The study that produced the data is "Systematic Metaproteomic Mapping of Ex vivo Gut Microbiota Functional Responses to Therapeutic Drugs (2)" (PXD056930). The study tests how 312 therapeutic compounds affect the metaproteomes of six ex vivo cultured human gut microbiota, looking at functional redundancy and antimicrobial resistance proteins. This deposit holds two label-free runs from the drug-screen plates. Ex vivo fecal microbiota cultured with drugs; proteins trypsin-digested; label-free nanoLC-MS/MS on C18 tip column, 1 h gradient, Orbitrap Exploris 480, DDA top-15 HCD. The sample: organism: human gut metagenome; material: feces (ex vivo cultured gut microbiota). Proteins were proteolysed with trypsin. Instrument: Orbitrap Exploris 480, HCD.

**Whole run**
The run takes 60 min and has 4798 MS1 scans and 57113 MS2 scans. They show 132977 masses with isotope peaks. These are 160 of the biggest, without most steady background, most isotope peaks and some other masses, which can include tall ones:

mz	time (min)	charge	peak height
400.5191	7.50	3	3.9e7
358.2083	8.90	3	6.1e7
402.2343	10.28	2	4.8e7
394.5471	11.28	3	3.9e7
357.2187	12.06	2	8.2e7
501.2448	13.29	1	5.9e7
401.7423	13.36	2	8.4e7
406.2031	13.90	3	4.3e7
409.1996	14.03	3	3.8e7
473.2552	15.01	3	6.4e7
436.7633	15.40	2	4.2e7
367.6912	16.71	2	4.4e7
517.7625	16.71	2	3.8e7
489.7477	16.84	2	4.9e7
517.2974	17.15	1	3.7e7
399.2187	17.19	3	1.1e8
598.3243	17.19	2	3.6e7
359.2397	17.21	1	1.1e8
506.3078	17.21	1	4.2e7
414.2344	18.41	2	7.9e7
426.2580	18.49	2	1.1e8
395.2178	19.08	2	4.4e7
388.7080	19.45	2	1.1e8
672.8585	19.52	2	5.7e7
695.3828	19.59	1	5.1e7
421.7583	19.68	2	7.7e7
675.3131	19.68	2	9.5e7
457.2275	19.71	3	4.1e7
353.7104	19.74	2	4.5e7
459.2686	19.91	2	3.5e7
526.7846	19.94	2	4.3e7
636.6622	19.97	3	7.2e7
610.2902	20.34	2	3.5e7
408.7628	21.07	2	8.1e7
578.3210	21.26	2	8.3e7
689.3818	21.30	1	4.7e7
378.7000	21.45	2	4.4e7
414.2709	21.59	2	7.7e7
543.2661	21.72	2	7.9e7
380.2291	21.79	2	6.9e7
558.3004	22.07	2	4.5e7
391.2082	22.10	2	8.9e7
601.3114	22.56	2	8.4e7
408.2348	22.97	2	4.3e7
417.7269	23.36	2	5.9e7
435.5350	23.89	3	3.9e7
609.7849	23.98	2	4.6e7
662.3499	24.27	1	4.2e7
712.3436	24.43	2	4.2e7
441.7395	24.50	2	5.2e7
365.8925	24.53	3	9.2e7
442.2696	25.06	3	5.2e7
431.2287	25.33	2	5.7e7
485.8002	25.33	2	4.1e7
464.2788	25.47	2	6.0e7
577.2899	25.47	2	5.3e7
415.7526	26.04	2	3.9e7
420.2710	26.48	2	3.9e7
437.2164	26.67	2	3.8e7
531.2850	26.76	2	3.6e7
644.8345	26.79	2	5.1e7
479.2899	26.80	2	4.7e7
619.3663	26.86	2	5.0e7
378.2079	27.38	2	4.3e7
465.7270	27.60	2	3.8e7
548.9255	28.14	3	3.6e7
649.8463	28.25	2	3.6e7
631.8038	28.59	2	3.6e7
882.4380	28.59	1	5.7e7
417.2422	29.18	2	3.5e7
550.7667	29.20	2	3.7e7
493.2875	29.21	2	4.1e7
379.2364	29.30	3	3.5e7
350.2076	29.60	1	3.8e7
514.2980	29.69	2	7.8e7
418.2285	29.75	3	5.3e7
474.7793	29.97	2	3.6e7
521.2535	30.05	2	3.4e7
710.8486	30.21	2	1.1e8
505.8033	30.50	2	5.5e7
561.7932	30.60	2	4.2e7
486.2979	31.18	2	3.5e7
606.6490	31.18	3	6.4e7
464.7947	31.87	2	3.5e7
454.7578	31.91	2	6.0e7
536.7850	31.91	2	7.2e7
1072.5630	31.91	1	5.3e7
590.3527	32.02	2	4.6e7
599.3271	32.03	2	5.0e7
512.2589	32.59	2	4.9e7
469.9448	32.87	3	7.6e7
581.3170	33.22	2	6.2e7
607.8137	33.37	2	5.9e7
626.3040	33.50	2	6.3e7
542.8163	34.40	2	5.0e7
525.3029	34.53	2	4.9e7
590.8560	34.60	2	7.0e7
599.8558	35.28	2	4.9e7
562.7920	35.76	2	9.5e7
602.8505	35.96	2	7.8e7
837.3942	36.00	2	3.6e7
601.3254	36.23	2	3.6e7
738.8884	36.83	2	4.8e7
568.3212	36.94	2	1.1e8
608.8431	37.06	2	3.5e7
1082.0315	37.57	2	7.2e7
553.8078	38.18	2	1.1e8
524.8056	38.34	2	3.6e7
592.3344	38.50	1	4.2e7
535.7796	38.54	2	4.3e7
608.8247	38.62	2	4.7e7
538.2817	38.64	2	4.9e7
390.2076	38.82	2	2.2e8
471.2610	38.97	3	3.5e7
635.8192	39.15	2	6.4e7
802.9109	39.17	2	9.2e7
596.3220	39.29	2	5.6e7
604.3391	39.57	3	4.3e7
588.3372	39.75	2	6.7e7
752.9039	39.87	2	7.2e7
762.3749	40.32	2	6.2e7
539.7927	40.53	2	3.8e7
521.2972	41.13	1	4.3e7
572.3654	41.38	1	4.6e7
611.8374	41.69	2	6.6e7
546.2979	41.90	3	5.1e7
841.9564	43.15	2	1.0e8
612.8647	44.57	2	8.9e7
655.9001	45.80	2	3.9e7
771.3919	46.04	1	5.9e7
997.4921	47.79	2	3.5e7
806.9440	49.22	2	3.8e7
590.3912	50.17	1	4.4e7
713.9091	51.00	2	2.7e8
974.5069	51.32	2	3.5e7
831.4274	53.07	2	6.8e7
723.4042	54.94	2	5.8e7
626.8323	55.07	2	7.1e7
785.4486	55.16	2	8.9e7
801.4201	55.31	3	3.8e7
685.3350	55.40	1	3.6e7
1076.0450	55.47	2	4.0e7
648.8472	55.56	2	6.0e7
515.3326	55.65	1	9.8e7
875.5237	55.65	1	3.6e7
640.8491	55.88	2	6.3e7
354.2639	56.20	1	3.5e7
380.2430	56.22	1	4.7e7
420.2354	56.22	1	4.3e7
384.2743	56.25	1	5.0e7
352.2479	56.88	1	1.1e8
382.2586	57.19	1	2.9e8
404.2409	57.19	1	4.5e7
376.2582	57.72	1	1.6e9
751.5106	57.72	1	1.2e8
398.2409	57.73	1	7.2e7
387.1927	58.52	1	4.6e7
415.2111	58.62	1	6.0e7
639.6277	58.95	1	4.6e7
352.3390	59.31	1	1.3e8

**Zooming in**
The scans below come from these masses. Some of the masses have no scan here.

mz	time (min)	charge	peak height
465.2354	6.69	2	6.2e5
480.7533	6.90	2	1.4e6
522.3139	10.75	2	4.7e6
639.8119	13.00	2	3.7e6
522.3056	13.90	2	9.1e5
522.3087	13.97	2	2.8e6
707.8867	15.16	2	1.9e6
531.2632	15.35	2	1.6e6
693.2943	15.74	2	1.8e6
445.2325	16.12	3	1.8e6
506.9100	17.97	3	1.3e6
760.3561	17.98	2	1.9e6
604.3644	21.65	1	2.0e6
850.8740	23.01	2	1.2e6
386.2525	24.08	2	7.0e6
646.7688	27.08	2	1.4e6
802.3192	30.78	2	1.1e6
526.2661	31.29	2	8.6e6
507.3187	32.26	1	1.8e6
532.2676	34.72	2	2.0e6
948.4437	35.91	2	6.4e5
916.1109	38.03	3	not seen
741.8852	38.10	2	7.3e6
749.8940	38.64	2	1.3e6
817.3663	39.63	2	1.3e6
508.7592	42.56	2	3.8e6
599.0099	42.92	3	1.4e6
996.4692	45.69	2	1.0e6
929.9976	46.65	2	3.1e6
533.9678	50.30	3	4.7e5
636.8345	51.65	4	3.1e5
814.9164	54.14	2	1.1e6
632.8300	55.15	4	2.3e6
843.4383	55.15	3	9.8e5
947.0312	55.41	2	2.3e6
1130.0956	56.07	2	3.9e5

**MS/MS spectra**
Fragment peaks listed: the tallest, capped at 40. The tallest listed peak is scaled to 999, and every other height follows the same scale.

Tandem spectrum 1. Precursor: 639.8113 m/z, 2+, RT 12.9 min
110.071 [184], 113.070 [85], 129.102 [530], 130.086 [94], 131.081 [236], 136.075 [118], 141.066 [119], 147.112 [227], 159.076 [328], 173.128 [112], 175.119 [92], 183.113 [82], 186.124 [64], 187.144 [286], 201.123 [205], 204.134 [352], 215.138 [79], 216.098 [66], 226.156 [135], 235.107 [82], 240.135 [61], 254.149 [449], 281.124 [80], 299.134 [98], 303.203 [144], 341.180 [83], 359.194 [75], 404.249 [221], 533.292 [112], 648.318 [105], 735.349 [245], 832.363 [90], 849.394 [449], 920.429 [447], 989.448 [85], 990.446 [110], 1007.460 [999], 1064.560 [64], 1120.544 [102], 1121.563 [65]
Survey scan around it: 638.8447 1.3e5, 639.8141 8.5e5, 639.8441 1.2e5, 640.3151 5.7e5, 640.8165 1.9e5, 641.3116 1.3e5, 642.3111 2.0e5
Match: GTISANSDETVGK (very strong)
Peak labels: 129.102 y1-H2O, 130.086 y1-NH3, 131.081 a2, 141.066 b2-H2O, 147.112 y1, 159.076 b2, 173.128 internal IS-CO, 183.113 internal IS-H2O, 186.124 y2-H2O, 187.144 internal TI-CO, 201.123 internal IS, 204.134 y2, 215.138 internal TI, 254.149 b3-H2O, 303.203 y3, 341.180 b4-H2O, 359.194 b4, 404.249 y4, 533.292 y5, 648.318 y6, 735.349 y7, 832.363 y8-NH3, 849.394 y8, 920.429 y9, 989.448 y10-H2O, 1007.460 y10, 1120.544 y11

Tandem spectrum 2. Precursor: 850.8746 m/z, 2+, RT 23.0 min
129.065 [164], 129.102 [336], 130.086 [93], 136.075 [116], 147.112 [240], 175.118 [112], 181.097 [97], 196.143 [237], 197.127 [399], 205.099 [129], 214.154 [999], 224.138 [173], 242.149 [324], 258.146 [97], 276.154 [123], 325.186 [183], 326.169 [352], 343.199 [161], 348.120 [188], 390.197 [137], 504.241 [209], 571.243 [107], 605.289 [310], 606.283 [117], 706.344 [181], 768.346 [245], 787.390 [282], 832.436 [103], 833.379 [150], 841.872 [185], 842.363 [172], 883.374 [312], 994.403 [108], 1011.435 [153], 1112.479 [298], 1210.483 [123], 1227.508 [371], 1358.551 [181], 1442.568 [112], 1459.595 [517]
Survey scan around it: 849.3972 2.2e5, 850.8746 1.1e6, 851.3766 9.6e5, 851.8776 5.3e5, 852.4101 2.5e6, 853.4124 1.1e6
Match: QITMDTQDYTNNEK (very strong)
Peak labels: 129.102 y1-H2O, 130.086 y1-NH3, 136.075 Y immonium, 147.112 y1, 214.154 a2, 224.138 b2-H2O, 242.149 b2, 258.146 y2-H2O, 276.154 y2, 325.186 b3-H2O, 326.169 b3-NH3, 343.199 b3, 348.120 internal TMD, 390.197 y3, 504.241 y4, 571.243 b5-H2O, 605.289 y5, 768.346 y6, 841.872 prec-H2O++, 842.363 prec-NH3++, 883.374 y7, 994.403 y8-NH3, 1011.435 y8, 1112.479 y9, 1210.483 y10-NH3, 1227.508 y10, 1358.551 y11, 1442.568 y12-NH3, 1459.595 y12

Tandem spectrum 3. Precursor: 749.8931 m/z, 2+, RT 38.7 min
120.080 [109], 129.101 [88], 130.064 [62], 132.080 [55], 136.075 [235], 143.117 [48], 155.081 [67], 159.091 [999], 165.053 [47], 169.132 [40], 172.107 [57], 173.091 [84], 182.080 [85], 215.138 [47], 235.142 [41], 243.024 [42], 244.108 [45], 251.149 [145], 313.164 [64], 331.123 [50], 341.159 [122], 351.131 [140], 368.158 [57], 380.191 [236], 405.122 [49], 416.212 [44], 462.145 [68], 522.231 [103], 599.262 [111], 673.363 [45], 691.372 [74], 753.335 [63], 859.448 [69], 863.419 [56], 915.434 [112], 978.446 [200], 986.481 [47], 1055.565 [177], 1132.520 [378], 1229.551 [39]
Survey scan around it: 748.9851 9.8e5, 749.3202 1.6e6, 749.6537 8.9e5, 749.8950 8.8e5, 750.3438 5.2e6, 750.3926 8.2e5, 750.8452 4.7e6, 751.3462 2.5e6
Match: SEGGLPVGAGLEDLGK (weak)
Peak labels: 129.101 y1-H2O, 331.123 b4, 859.448 y9, 1055.565 y11

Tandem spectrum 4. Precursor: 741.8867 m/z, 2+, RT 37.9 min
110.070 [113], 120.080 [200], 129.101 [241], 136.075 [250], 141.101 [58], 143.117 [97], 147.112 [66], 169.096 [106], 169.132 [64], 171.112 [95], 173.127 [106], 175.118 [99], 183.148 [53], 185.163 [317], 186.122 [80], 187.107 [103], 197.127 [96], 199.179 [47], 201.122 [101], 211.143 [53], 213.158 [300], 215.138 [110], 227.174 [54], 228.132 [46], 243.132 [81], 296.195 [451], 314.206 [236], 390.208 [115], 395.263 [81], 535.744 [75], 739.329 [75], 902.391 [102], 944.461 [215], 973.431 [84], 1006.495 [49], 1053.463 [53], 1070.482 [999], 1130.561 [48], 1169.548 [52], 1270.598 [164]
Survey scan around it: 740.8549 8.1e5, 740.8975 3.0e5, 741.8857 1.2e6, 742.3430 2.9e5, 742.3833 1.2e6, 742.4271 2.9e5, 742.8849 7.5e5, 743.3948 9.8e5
Match: VITVPAYFSDSQR (very strong)
Peak labels: 120.080 F immonium, 136.075 Y immonium, 141.101 internal PA-CO, 169.096 internal PA, 169.132 internal VP-CO, 173.127 internal TV-CO, 175.118 y1, 185.163 a2, 197.127 internal VP, 201.122 internal TV, 213.158 b2, 215.138 internal IT, 296.195 b3-H2O, 314.206 b3, 390.208 y3, 395.263 b4-H2O, 535.744 y9++, 739.329 y6, 902.391 y7, 973.431 y8, 1053.463 y9-NH3, 1070.482 y9, 1169.548 y10, 1270.598 y11

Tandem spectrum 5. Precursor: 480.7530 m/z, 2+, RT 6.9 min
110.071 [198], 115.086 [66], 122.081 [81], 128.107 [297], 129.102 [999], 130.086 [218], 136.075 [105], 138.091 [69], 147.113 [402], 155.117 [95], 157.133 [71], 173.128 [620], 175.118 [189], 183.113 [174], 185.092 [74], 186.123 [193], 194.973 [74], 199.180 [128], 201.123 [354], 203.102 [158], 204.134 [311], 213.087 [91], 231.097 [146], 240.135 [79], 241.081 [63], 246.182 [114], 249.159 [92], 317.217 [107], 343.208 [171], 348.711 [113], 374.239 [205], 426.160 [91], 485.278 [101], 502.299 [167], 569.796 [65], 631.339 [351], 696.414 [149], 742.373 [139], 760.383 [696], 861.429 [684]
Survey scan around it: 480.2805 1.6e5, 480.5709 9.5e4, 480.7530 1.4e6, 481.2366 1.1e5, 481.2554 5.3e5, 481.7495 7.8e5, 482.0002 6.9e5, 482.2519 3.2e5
Match: VTEEQGAVK (very strong)
Peak labels: 129.102 y1-H2O, 130.086 y1-NH3, 147.113 y1, 173.128 a2, 183.113 b2-H2O, 201.123 b2, 203.102 internal TE-CO, 213.087 internal TE-H2O, 231.097 internal TE, 246.182 y2, 317.217 y3, 374.239 y4, 502.299 y5, 631.339 y6, 742.373 y7-H2O, 760.383 y7, 861.429 y8

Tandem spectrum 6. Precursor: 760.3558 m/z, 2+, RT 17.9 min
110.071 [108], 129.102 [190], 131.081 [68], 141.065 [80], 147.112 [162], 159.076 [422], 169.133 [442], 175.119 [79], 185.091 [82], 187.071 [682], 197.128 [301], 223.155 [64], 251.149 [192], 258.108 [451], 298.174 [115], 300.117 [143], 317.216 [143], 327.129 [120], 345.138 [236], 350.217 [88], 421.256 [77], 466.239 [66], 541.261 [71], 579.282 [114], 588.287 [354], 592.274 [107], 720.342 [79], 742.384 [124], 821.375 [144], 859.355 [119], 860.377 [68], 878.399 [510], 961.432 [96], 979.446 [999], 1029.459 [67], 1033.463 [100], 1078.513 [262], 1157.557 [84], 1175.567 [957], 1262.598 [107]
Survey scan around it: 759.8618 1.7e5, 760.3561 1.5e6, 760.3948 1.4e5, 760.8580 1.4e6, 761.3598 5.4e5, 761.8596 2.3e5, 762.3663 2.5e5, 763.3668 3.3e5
Match: KDEIHEVSDGYAR via the M+1 peak (weak); ADGVGIEQGKMDGDK (very weak)
Peak labels (best match): 110.071 H immonium, 175.119 y1, 466.239 y4, 878.399 y8-H2O, 1033.463 y9

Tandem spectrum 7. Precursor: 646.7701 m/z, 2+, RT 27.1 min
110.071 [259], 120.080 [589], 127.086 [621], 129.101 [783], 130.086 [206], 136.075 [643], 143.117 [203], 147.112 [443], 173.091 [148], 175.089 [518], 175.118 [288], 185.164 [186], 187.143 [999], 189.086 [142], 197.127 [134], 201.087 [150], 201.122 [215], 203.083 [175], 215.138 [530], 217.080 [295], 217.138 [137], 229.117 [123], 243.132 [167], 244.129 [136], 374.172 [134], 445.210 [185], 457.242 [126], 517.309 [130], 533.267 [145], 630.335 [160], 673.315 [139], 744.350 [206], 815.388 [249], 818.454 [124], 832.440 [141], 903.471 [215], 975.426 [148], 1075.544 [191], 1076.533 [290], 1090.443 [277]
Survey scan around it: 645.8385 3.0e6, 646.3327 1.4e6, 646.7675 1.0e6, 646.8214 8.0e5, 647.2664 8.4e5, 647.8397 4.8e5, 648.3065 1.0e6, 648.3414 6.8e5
Match: AMDC(+57.02)AASEFYK (very strong)
Peak labels: 120.080 F immonium, 129.101 y1-H2O, 130.086 y1-NH3, 136.075 Y immonium, 147.112 y1, 175.089 a2, 203.083 b2, 457.242 y3, 673.315 y5, 744.350 y6, 815.388 y7, 975.426 y8, 1090.443 y9

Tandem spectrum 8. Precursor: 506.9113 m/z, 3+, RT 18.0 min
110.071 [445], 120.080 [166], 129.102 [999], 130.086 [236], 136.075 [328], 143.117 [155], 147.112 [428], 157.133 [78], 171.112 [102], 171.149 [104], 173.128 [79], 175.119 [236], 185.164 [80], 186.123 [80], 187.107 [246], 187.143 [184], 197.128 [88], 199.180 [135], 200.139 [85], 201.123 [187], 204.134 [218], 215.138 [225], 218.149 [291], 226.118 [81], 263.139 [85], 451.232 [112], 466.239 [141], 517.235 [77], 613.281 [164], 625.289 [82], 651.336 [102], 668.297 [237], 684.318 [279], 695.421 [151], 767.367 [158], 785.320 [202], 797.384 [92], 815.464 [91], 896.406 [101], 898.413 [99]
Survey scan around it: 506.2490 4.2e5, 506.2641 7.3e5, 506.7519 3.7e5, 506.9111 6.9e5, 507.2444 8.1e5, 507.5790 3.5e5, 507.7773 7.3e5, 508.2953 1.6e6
Match: KDEIHEVSDGYAR (very strong)
Peak labels: 110.071 H immonium, 136.075 Y immonium, 175.119 y1, 226.118 b2-H2O, 466.239 y4, 517.235 y9++, 668.297 y6, 767.367 y7, 896.406 y8

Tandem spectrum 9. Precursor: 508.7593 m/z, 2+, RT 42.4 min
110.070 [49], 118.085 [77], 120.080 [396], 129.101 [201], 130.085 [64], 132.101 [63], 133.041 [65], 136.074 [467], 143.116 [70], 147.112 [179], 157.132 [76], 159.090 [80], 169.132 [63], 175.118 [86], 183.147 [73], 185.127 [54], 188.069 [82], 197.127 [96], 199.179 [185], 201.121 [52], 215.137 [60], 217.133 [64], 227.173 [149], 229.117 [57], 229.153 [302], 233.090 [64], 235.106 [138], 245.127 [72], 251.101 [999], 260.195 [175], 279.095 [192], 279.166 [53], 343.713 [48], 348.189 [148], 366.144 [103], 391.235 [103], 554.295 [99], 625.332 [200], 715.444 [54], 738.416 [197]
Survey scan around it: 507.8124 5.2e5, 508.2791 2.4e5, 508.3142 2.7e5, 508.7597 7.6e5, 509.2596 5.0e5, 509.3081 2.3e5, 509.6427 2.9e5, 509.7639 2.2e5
Match: DYLAYMLK (very strong)
Peak labels: 129.101 y1-H2O, 130.085 y1-NH3, 136.074 Y immonium, 147.112 y1, 157.132 internal LA-CO, 185.127 internal LA, 217.133 internal ML-CO, 235.106 internal AY, 245.127 internal ML, 251.101 a2, 260.195 y2, 279.095 b2, 348.189 internal YLA, 366.144 internal AYM, 391.235 y3, 554.295 y4, 625.332 y5, 738.416 y6

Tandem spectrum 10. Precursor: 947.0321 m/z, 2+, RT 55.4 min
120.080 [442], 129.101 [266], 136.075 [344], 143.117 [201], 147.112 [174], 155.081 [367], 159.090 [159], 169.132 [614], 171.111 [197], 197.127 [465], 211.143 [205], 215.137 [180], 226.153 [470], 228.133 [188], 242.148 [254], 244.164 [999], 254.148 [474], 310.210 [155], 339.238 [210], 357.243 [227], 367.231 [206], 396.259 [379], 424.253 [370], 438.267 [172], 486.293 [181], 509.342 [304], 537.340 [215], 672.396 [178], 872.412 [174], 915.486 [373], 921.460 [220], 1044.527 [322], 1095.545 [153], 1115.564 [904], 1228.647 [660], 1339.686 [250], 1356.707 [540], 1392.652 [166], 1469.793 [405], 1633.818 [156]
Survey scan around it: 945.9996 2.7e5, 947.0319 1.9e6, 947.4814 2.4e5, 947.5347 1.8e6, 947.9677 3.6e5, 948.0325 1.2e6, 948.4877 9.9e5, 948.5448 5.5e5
Match: GLGPVLQIAEGWSVELPK (very strong)
Peak labels: 129.101 y1-H2O, 143.117 a2, 147.112 y1, 155.081 internal GP, 159.090 W immonium, 169.132 internal PV-CO, 171.111 b2, 197.127 internal PV, 211.143 internal LP, 226.153 y2-H2O, 228.133 b3, 242.148 internal LQ, 244.164 y2, 254.148 internal GPV, 310.210 internal PVL, 339.238 y3-H2O, 357.243 y3, 367.231 internal LGPV, 396.259 a5, 424.253 b5, 438.267 internal PVLQ, 486.293 y4, 509.342 a6, 537.340 b6, 915.486 y8, 1044.527 y9, 1115.564 y10, 1228.647 y11, 1339.686 y12-NH3, 1356.707 y12, 1469.793 y13

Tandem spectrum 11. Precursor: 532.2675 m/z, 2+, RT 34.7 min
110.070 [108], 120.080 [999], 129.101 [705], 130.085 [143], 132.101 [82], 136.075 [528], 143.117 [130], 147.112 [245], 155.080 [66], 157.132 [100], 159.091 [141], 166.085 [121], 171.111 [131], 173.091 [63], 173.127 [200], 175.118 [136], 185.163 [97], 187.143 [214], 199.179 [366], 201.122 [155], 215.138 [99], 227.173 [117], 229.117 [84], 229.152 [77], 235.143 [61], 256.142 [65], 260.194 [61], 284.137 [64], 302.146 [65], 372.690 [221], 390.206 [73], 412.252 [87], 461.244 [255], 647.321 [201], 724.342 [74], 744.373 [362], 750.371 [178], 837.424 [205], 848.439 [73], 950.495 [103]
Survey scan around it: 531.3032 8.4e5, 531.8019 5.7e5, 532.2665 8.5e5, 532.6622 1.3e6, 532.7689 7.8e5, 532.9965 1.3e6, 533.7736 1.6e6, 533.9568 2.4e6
Match: ATFPWAASGR (very strong)
Peak labels: 120.080 F immonium, 155.080 b2-H2O, 159.091 W immonium, 173.091 b2, 175.118 y1, 302.146 b3-H2O, 372.690 y7++, 390.206 y4, 461.244 y5, 647.321 y6, 744.373 y7

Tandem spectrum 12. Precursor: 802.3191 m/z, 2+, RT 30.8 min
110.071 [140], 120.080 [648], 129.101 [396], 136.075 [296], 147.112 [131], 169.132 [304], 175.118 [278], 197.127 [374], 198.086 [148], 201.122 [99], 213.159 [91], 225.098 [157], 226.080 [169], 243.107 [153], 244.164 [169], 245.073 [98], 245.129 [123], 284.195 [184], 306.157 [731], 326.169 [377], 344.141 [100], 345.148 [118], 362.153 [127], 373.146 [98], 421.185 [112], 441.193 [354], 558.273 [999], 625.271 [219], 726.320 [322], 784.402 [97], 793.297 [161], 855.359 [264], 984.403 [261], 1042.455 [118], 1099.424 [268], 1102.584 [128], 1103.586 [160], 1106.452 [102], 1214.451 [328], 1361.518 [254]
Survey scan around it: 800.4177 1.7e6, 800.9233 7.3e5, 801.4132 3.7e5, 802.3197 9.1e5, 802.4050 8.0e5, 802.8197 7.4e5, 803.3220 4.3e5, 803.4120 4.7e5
Match: QNFDDEETGFDMR (very strong)
Peak labels: 120.080 F immonium, 175.118 y1, 225.098 b2-H2O, 226.080 b2-NH3, 243.107 b2, 245.073 internal DE, 306.157 y2, 373.146 b3-NH3, 421.185 y3, 625.271 y5, 726.320 y6, 793.297 prec-H2O++, 855.359 y7, 984.403 y8, 1099.424 y9, 1214.451 y10, 1361.518 y11

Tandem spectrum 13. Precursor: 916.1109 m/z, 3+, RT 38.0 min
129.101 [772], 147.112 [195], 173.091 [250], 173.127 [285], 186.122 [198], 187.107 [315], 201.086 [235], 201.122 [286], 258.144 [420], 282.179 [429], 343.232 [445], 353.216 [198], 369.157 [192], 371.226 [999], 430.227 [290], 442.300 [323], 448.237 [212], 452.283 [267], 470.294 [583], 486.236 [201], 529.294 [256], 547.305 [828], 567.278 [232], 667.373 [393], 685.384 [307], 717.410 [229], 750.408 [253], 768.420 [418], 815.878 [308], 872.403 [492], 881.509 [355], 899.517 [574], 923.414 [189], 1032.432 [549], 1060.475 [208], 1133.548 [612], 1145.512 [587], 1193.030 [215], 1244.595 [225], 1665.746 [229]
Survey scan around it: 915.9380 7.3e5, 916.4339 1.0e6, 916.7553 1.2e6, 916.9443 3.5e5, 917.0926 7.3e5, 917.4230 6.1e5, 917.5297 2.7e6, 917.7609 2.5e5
Match: TAEEEEEKIIAQGNAPLNDDGTFVR (weak)
Peak labels: 173.091 b2, 567.278 y10++, 923.414 y8, 1133.548 y10

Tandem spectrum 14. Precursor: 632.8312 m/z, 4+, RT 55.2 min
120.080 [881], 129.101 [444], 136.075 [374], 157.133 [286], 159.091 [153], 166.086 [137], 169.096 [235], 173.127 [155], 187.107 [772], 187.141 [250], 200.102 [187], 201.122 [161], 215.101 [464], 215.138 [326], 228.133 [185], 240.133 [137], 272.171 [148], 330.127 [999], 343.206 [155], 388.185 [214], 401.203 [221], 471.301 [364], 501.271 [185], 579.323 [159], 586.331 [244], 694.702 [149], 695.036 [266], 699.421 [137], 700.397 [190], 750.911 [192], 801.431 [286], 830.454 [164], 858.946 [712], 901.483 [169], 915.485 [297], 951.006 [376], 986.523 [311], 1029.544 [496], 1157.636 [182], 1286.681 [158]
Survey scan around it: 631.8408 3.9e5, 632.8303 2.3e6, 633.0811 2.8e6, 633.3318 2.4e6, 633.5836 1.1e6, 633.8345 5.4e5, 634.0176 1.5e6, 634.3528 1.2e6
Match: VDDVQAAIDTTIEKGAAMIDKAPR (very strong)
Peak labels: 169.096 internal AP, 187.107 a2, 187.141 internal TI-CO, 200.102 internal QA, 215.101 b2, 215.138 internal TI, 228.133 internal VQ, 272.171 y2, 330.127 b3, 343.206 y3, 401.203 internal AIDT, 471.301 y4, 579.323 y11++, 586.331 y5, 750.911 y14++, 801.431 y15++, 830.454 y7, 858.946 y16++, 901.483 y8, 915.485 y17++, 951.006 y18++, 986.523 y19++, 1029.544 y10, 1157.636 y11, 1286.681 y12

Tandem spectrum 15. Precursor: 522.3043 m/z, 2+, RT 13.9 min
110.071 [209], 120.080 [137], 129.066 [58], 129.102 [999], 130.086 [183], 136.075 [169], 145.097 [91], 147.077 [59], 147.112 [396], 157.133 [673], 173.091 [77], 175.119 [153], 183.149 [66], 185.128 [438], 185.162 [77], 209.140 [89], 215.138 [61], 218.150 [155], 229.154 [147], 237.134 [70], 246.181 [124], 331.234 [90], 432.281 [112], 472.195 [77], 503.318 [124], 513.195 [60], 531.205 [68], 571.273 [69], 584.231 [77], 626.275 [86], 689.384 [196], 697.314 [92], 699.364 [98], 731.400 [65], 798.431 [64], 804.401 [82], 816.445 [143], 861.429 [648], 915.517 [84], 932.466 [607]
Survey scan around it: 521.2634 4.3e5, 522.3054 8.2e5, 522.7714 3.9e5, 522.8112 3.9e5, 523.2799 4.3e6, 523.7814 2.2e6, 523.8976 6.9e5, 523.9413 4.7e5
Match: KVDGAEVVVK (strong)
Peak labels: 129.102 y1-H2O, 130.086 y1-NH3, 147.112 y1, 229.154 y2-NH3, 246.181 y2, 699.364 b7, 798.431 b8, 816.445 y8, 915.517 y9

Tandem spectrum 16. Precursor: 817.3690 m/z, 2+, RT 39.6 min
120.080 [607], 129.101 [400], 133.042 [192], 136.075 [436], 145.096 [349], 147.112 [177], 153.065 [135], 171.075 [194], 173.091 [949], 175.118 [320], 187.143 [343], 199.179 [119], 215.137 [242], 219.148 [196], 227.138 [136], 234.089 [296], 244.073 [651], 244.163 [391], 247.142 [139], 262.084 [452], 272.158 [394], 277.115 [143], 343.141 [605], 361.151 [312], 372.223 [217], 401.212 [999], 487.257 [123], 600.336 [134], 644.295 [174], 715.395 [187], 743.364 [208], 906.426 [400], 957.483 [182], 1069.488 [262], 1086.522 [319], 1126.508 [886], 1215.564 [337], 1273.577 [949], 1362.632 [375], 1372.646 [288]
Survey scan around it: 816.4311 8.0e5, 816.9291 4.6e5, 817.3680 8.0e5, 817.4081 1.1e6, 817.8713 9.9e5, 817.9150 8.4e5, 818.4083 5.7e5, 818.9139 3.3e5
Match: C(+57.02)TVFGYYVQDPER (very strong)
Peak labels: 120.080 F immonium, 133.042 a1, 136.075 Y immonium, 175.118 y1, 219.148 internal VF-CO, 234.089 a2, 244.073 b2-H2O, 247.142 internal VF, 262.084 b2, 343.141 b3-H2O, 361.151 b3, 401.212 y3, 644.295 y5, 743.364 y6, 906.426 y7, 1069.488 y8, 1126.508 y9, 1273.577 y10, 1372.646 y11
Probably co-isolated: TAVFEEDELLDGAPK [z=2] - 147.112 y1, 173.091 b2, 244.163 y2, 272.158 b3, 372.223 y4, 600.336 y6, 957.483 y9, 1086.522 y10, 1215.564 y11, 1362.632 y12

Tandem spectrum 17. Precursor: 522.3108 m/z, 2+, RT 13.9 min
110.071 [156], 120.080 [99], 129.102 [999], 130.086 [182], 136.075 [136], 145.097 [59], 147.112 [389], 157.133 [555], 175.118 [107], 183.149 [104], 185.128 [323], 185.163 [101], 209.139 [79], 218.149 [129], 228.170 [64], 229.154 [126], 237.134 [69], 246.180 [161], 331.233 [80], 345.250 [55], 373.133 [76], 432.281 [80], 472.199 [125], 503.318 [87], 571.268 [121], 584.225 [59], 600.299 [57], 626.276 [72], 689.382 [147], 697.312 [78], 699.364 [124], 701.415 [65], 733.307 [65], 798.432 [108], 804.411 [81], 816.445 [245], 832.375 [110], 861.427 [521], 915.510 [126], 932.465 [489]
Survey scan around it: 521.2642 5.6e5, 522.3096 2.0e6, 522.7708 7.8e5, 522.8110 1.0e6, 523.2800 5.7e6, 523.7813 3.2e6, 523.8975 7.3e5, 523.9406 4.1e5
The same precursor as scan 15 and at about the same time. Shared peaks include scan 15's b7, b8, y1, y2, y8 and y9.
Match: KVDGAEVVVK (very strong)
Peak labels: 129.102 y1-H2O, 130.086 y1-NH3, 147.112 y1, 228.170 b2, 229.154 y2-NH3, 246.180 y2, 345.250 y3, 373.133 internal DGAE, 600.299 b6, 699.364 b7, 701.415 y7, 798.432 b8, 816.445 y8, 915.510 y9

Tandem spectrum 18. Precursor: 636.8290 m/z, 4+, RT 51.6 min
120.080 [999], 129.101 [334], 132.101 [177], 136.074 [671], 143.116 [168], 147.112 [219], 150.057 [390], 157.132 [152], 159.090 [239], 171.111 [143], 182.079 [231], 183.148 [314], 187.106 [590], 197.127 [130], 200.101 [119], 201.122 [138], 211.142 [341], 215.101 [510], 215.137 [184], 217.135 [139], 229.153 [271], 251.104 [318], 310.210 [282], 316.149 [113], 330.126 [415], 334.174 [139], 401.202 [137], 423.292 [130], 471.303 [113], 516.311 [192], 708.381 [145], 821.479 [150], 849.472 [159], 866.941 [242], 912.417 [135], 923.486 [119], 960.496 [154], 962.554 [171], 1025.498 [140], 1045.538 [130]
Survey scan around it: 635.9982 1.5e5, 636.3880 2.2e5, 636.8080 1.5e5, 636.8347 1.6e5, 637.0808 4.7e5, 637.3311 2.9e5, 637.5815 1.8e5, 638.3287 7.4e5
Relative to scan 14, the neutral mass is about 15.99 Da heavier. Shared peaks include scan 14's b2, b3 and y4. Moved by the same mass, divided by the ion's charge: scan 14's y10 to 1045.538, y16++ to 866.941, y17++ to 923.486.
Match: VDDVQAAIDTTIEKGAAM(+15.99)IDKAPR (strong)
Peak labels: 187.106 a2, 200.101 internal GAA, 215.101 b2, 330.126 b3, 401.202 internal AIDT, 471.303 y4, 708.381 y13++, 866.941 y16++, 923.486 y17++, 1045.538 y10

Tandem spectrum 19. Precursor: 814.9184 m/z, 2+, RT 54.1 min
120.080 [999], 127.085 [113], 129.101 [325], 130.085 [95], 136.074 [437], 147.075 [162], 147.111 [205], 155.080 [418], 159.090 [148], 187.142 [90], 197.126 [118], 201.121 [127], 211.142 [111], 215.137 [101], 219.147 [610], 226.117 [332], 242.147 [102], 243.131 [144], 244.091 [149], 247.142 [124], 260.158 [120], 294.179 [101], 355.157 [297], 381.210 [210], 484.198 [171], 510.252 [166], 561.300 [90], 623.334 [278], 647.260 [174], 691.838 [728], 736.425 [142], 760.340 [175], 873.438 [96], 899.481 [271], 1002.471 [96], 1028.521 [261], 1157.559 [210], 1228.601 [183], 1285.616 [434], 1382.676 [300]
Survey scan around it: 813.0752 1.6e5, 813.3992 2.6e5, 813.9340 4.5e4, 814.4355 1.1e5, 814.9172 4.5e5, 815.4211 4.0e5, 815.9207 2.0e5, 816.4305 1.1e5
Match: FVPGAEEYILESFK (weak); FVPGAEEYIIESFK (weak)
Peak labels (best match): 120.080 F immonium, 127.085 internal PG-CO, 129.101 y1-H2O, 130.085 y1-NH3, 136.074 Y immonium, 147.111 y1, 155.080 internal PG, 197.126 internal VP, 215.137 internal LE-CO, 219.147 a2, 226.117 internal PGA, 243.131 internal LE, 247.142 b2, 294.179 y2, 355.157 internal PGAE, 381.210 y3, 484.198 internal PGAEE, 510.252 y4, 623.334 y5, 647.260 internal PGAEEY, 691.838 y12++, 736.425 y6, 899.481 y7, 1028.521 y8, 1157.559 y9, 1228.601 y10, 1285.616 y11, 1382.676 y12

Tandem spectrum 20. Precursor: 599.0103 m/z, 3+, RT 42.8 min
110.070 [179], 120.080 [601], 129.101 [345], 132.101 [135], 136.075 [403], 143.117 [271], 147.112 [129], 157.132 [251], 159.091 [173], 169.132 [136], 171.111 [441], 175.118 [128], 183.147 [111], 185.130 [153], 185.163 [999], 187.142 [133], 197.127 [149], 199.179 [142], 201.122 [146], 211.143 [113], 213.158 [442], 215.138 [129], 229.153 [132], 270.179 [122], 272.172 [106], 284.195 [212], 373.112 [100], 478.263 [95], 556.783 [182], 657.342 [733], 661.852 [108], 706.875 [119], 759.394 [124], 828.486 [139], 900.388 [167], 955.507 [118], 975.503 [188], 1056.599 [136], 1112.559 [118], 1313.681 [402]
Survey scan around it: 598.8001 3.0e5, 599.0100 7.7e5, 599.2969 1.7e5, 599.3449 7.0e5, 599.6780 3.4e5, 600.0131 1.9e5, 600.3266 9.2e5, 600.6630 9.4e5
Match: LVAVVPC(+57.02)DITDKVRPL (very strong)
Peak labels: 132.101 y1, 185.163 a2, 211.143 y2-H2O, 213.158 b2, 229.153 y2, 270.179 internal VAV, 284.195 b3, 373.112 internal PC(+57.02)D, 657.342 y11++, 706.875 y12++, 828.486 y7, 1056.599 y9, 1313.681 y11

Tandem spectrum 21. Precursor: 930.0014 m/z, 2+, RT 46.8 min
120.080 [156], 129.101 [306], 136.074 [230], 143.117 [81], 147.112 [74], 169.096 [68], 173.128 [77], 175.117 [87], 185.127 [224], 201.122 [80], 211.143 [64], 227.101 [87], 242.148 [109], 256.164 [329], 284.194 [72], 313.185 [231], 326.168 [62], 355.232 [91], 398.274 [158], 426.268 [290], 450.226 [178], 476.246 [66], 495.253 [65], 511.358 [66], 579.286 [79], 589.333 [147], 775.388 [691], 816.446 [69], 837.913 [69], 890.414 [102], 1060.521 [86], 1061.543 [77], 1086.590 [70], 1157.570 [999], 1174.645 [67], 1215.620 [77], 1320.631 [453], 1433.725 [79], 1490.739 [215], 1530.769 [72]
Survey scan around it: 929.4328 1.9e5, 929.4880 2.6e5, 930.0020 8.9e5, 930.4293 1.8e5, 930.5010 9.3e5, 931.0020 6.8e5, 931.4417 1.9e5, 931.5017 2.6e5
Match: IAALGIYPAVDPLDSTSR (very strong)
Peak labels: 136.074 Y immonium, 169.096 internal PA, 175.117 y1, 185.127 b2, 211.143 internal PL, 242.148 internal ALG, 256.164 b3, 284.194 internal LGI, 313.185 internal AALG, 326.168 internal DPL, 355.232 internal ALGI, 398.274 a5, 426.268 b5, 450.226 y4, 579.286 y11++, 775.388 y7, 890.414 y8, 1060.521 y10, 1157.570 y11, 1320.631 y12, 1433.725 y13, 1490.739 y14

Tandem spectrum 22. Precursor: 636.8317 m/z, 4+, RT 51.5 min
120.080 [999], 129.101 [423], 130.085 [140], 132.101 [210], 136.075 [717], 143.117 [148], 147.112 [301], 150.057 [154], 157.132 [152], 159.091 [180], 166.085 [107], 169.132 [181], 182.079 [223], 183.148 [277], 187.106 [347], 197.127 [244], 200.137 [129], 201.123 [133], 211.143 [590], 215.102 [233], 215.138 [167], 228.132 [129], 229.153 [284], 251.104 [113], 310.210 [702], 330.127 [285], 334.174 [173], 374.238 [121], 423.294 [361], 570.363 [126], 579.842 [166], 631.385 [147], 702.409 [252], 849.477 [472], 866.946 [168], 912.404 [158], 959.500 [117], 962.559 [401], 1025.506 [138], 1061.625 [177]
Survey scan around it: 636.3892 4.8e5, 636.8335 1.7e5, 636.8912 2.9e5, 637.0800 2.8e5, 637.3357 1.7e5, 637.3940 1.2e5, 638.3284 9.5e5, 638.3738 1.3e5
The same precursor as scan 18 and at about the same time. The peaks in common include that scan's b2, b3 and y16++.
Match: VDDVQAAIDTTIEKGAAM(+15.99)IDKAPR (weak)
Peak labels: 187.106 a2, 215.102 b2, 330.127 b3, 866.946 y16++

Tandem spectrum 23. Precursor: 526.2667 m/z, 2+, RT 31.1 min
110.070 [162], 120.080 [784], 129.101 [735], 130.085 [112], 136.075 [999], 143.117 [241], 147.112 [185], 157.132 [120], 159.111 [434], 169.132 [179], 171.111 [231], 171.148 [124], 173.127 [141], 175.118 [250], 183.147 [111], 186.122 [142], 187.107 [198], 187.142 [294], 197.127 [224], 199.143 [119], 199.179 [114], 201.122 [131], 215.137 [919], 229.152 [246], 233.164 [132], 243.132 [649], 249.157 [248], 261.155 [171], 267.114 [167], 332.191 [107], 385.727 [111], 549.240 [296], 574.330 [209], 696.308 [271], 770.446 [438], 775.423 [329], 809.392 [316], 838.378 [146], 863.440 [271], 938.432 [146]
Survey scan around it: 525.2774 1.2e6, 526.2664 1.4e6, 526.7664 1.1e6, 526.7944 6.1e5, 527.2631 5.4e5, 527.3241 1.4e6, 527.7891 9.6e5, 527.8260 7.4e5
Match: IELFGC(+57.02)AGKG (very strong)
Peak labels: 120.080 F immonium, 186.122 y2-H2O, 187.107 y2-NH3, 215.137 a2, 243.132 b2, 261.155 y3, 332.191 y4, 549.240 y6, 696.308 y7, 809.392 y8, 938.432 y9

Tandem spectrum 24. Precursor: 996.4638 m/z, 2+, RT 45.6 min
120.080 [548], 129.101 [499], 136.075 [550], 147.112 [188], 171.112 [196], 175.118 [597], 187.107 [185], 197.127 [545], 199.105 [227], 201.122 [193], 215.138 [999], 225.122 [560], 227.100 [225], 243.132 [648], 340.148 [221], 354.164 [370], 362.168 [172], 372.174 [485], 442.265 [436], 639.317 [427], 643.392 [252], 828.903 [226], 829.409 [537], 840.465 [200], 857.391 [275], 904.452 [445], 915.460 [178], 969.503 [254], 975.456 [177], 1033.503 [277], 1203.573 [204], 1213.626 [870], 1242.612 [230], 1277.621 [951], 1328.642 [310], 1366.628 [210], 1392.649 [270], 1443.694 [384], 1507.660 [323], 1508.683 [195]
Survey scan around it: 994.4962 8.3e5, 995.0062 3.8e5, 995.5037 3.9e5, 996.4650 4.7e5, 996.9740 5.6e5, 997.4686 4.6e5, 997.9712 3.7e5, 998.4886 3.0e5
Match: M(+15.99)YGGSLYDLAAEEGLETR via the M+1 peak (weak)
Peak labels: 136.075 Y immonium, 175.118 y1, 904.452 y8, 975.456 y9, 1203.573 y11, 1366.628 y12

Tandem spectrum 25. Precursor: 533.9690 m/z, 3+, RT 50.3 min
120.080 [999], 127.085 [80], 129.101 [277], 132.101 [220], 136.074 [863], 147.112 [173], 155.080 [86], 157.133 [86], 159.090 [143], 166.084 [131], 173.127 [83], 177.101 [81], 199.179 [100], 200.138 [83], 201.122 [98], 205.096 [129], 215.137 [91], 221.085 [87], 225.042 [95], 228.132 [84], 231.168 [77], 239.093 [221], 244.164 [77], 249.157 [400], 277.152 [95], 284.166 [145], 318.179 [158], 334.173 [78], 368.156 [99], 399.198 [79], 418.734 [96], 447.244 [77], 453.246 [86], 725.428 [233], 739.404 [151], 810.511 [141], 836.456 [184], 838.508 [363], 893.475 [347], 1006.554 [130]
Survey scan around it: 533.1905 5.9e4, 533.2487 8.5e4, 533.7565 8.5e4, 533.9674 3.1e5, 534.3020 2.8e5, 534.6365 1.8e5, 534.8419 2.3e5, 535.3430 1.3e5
Match: LYGFILGPGGLIDHK (very strong)
Peak labels: 120.080 F immonium, 127.085 internal GP-CO, 129.101 y1-H2O, 136.074 Y immonium, 147.112 y1, 155.080 internal GP, 177.101 internal GF-CO, 205.096 internal GF, 228.132 internal GGL, 249.157 a2, 277.152 b2, 284.166 y2, 318.179 internal GFI, 334.173 b3, 368.156 internal YGF, 399.198 y3, 418.734 y8++, 447.244 y9++, 739.404 y7, 836.456 y8, 893.475 y9, 1006.554 y10

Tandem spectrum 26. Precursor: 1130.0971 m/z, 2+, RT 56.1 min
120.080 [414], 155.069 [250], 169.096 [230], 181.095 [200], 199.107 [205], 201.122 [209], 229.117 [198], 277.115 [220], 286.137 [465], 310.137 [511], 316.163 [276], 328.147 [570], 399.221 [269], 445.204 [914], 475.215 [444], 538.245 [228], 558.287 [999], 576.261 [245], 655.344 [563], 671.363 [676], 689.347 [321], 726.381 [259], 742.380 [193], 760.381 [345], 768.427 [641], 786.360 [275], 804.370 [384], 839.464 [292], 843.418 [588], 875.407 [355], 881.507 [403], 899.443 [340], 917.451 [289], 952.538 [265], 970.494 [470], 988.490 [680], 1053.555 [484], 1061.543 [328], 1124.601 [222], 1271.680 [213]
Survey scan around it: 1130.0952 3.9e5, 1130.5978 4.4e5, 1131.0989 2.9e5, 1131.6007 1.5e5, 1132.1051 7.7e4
Match: DLPTEFTLAPLPAFELIGDLS (strong)
Peak labels: 120.080 F immonium, 201.122 a2, 229.117 b2, 286.137 internal IGD, 310.137 internal PTE-H2O, 316.163 internal PAF, 328.147 internal PTE, 399.221 internal LIGD, 445.204 internal PAFE, 475.215 internal PTEF, 538.245 b5-H2O, 558.287 internal PAFEL, 576.261 internal PTEFT, 655.344 internal PLPAFE, 689.347 internal PTEFTL, 786.360 b7-H2O, 804.370 b7, 899.443 b8-H2O, 917.451 b8, 988.490 b9, 1061.543 y10, 1271.680 y12

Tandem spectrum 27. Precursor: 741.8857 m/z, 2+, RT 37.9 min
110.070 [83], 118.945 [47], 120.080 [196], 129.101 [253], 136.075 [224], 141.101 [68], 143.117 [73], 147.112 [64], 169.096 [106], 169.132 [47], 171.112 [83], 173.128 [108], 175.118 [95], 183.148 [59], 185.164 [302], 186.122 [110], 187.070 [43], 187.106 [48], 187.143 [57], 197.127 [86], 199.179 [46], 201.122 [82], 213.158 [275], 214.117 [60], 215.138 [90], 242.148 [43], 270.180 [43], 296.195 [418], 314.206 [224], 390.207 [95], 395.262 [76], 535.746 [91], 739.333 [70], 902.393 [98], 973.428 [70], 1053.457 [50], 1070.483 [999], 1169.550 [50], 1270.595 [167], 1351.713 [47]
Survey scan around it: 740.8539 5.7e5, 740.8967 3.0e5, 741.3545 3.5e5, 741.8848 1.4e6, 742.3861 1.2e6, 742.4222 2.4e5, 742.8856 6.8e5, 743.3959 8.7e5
The same precursor as scan 4 and at about the same time. The peaks in common include scan 4's y3, y6, y7, y8, y9, y9++, y10 and y11.
Match: VITVPAYFSDSQR (very strong)
Peak labels: 120.080 F immonium, 136.075 Y immonium, 141.101 internal PA-CO, 169.096 internal PA, 169.132 internal VP-CO, 173.128 internal TV-CO, 175.118 y1, 185.164 a2, 187.143 internal IT-CO, 197.127 internal VP, 201.122 internal TV, 213.158 b2, 215.138 internal IT, 296.195 b3-H2O, 314.206 b3, 390.207 y3, 395.262 b4-H2O, 535.746 y9++, 739.333 y6, 902.393 y7, 973.428 y8, 1053.457 y9-NH3, 1070.483 y9, 1169.550 y10, 1270.595 y11

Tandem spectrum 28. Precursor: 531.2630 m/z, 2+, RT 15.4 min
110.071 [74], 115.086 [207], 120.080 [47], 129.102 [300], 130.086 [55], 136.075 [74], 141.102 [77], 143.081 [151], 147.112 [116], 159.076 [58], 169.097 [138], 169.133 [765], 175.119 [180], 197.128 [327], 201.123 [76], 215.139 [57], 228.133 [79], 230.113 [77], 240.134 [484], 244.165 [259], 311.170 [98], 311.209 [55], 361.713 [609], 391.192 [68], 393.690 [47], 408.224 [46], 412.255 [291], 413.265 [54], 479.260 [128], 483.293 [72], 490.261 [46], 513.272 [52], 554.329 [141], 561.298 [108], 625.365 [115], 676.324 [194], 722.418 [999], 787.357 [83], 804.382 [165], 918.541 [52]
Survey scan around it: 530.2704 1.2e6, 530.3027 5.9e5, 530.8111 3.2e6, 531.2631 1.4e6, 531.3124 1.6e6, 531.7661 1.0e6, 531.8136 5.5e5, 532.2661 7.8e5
Match: GTVQDAVTDR (very strong)
Peak labels: 159.076 b2, 175.119 y1, 240.134 b3-H2O, 391.192 y3, 393.690 y7-H2O++, 490.261 y4, 561.298 y5, 676.324 y6, 787.357 y7-NH3, 804.382 y7

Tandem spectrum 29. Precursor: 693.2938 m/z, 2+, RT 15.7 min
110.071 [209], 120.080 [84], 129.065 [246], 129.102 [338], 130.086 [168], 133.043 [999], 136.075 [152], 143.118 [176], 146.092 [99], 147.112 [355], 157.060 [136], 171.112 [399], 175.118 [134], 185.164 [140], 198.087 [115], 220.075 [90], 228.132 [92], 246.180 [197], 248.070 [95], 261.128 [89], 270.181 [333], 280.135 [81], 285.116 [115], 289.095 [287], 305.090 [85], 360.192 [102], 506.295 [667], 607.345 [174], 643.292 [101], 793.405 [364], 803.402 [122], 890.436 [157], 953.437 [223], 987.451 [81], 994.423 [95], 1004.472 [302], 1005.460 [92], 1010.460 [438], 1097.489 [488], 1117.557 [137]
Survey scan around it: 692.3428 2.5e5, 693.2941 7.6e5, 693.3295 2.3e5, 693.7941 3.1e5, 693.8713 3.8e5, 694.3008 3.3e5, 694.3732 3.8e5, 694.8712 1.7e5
Match: GAC(+57.02)SGC(+57.02)GETPYVK (very strong)
Peak labels: 129.065 b2, 129.102 y1-H2O, 130.086 y1-NH3, 133.043 C(cam) immonium, 136.075 Y immonium, 147.112 y1, 220.075 internal C(+57.02)S-CO, 246.180 y2, 248.070 internal C(+57.02)S, 289.095 b3, 305.090 internal C(+57.02)SG, 360.192 internal PYV, 506.295 y4, 607.345 y5, 793.405 y7, 953.437 y8, 1010.460 y9, 1097.489 y10

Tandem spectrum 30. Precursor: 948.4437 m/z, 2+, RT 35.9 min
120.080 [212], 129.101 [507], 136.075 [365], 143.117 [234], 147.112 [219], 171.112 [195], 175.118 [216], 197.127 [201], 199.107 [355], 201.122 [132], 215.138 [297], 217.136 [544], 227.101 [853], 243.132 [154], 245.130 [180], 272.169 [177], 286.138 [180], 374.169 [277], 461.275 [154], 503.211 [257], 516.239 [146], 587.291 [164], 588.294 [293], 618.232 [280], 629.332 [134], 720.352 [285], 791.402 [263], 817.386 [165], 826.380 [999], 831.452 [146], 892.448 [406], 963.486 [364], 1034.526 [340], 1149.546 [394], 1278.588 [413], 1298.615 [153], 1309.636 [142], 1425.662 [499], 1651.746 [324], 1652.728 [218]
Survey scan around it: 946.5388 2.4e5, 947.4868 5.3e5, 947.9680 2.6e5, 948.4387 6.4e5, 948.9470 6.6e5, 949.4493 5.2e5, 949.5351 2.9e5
Match: no confident match

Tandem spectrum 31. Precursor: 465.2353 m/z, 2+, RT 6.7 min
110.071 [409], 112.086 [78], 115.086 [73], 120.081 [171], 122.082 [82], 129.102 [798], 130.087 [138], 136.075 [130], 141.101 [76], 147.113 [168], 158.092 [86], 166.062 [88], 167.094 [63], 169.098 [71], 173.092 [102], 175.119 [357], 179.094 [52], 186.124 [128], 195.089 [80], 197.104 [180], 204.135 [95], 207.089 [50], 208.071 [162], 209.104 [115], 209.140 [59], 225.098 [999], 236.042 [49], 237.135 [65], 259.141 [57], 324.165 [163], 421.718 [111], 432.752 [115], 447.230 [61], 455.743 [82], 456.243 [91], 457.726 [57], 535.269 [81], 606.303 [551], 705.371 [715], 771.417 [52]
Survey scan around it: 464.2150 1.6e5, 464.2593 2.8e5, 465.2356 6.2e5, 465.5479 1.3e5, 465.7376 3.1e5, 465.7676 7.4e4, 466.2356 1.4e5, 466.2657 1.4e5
Match: SHVAQMTR (very strong)
Peak labels: 110.071 H immonium, 112.086 R-NH3 immonium, 158.092 y1-NH3, 175.119 y1, 197.104 a2, 207.089 b2-H2O, 209.140 internal HV-CO, 225.098 b2, 237.135 internal HV, 259.141 y2-NH3, 324.165 b3, 421.718 y7++, 535.269 y4, 606.303 y5, 705.371 y6

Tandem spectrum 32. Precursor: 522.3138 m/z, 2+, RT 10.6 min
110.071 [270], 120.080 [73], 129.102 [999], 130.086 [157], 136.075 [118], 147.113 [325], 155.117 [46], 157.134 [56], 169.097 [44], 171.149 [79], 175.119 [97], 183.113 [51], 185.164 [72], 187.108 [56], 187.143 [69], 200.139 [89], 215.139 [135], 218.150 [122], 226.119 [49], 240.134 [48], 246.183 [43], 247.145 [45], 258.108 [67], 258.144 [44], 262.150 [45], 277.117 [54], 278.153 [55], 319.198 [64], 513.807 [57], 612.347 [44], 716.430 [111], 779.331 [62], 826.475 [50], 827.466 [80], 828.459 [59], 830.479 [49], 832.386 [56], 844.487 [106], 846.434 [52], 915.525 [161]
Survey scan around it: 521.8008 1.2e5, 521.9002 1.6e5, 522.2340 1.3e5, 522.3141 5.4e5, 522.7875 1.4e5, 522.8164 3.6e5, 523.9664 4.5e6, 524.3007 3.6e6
Match: KAQGVQLTAK (very strong)
Peak labels: 129.102 y1-H2O, 130.086 y1-NH3, 147.113 y1, 183.113 b2-NH3, 200.139 b2, 218.150 y2, 319.198 y3, 612.347 b6, 716.430 y7, 826.475 b8, 827.466 y8-NH3, 844.487 y8, 915.525 y9

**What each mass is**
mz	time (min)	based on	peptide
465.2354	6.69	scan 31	SHVAQMTR
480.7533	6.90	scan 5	VTEEQGAVK
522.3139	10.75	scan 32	KAQGVQLTAK
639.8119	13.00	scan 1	GTISANSDETVGK
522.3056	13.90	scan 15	KVDGAEVVVK
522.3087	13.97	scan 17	KVDGAEVVVK
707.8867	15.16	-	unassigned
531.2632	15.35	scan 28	GTVQDAVTDR
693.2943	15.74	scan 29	GAC(+57.02)SGC(+57.02)GETPYVK
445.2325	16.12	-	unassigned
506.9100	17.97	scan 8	KDEIHEVSDGYAR
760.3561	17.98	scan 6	KDEIHEVSDGYAR via the M+1 peak (only a guess)
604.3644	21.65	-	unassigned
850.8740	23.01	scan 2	QITMDTQDYTNNEK
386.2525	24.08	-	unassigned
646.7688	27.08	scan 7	AMDC(+57.02)AASEFYK
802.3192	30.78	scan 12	QNFDDEETGFDMR
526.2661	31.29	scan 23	IELFGC(+57.02)AGKG
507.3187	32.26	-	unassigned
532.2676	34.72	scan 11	ATFPWAASGR
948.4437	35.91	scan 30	unassigned
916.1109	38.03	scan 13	TAEEEEEKIIAQGNAPLNDDGTFVR (uncertain)
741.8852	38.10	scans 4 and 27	VITVPAYFSDSQR
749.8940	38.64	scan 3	SEGGLPVGAGLEDLGK (uncertain)
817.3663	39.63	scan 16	C(+57.02)TVFGYYVQDPER
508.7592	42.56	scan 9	DYLAYMLK
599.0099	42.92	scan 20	LVAVVPC(+57.02)DITDKVRPL
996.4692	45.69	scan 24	M(+15.99)YGGSLYDLAAEEGLETR via the M+1 peak (uncertain)
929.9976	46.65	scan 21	IAALGIYPAVDPLDSTSR
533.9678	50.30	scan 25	LYGFILGPGGLIDHK
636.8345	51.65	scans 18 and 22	VDDVQAAIDTTIEKGAAM(+15.99)IDKAPR
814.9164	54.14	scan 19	FVPGAEEYILESFK (I or L uncertain)
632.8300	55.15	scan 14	VDDVQAAIDTTIEKGAAMIDKAPR
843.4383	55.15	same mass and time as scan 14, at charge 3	VDDVQAAIDTTIEKGAAMIDKAPR
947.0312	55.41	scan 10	GLGPVLQIAEGWSVELPK
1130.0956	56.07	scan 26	DLPTEFTLAPLPAFELIGDLS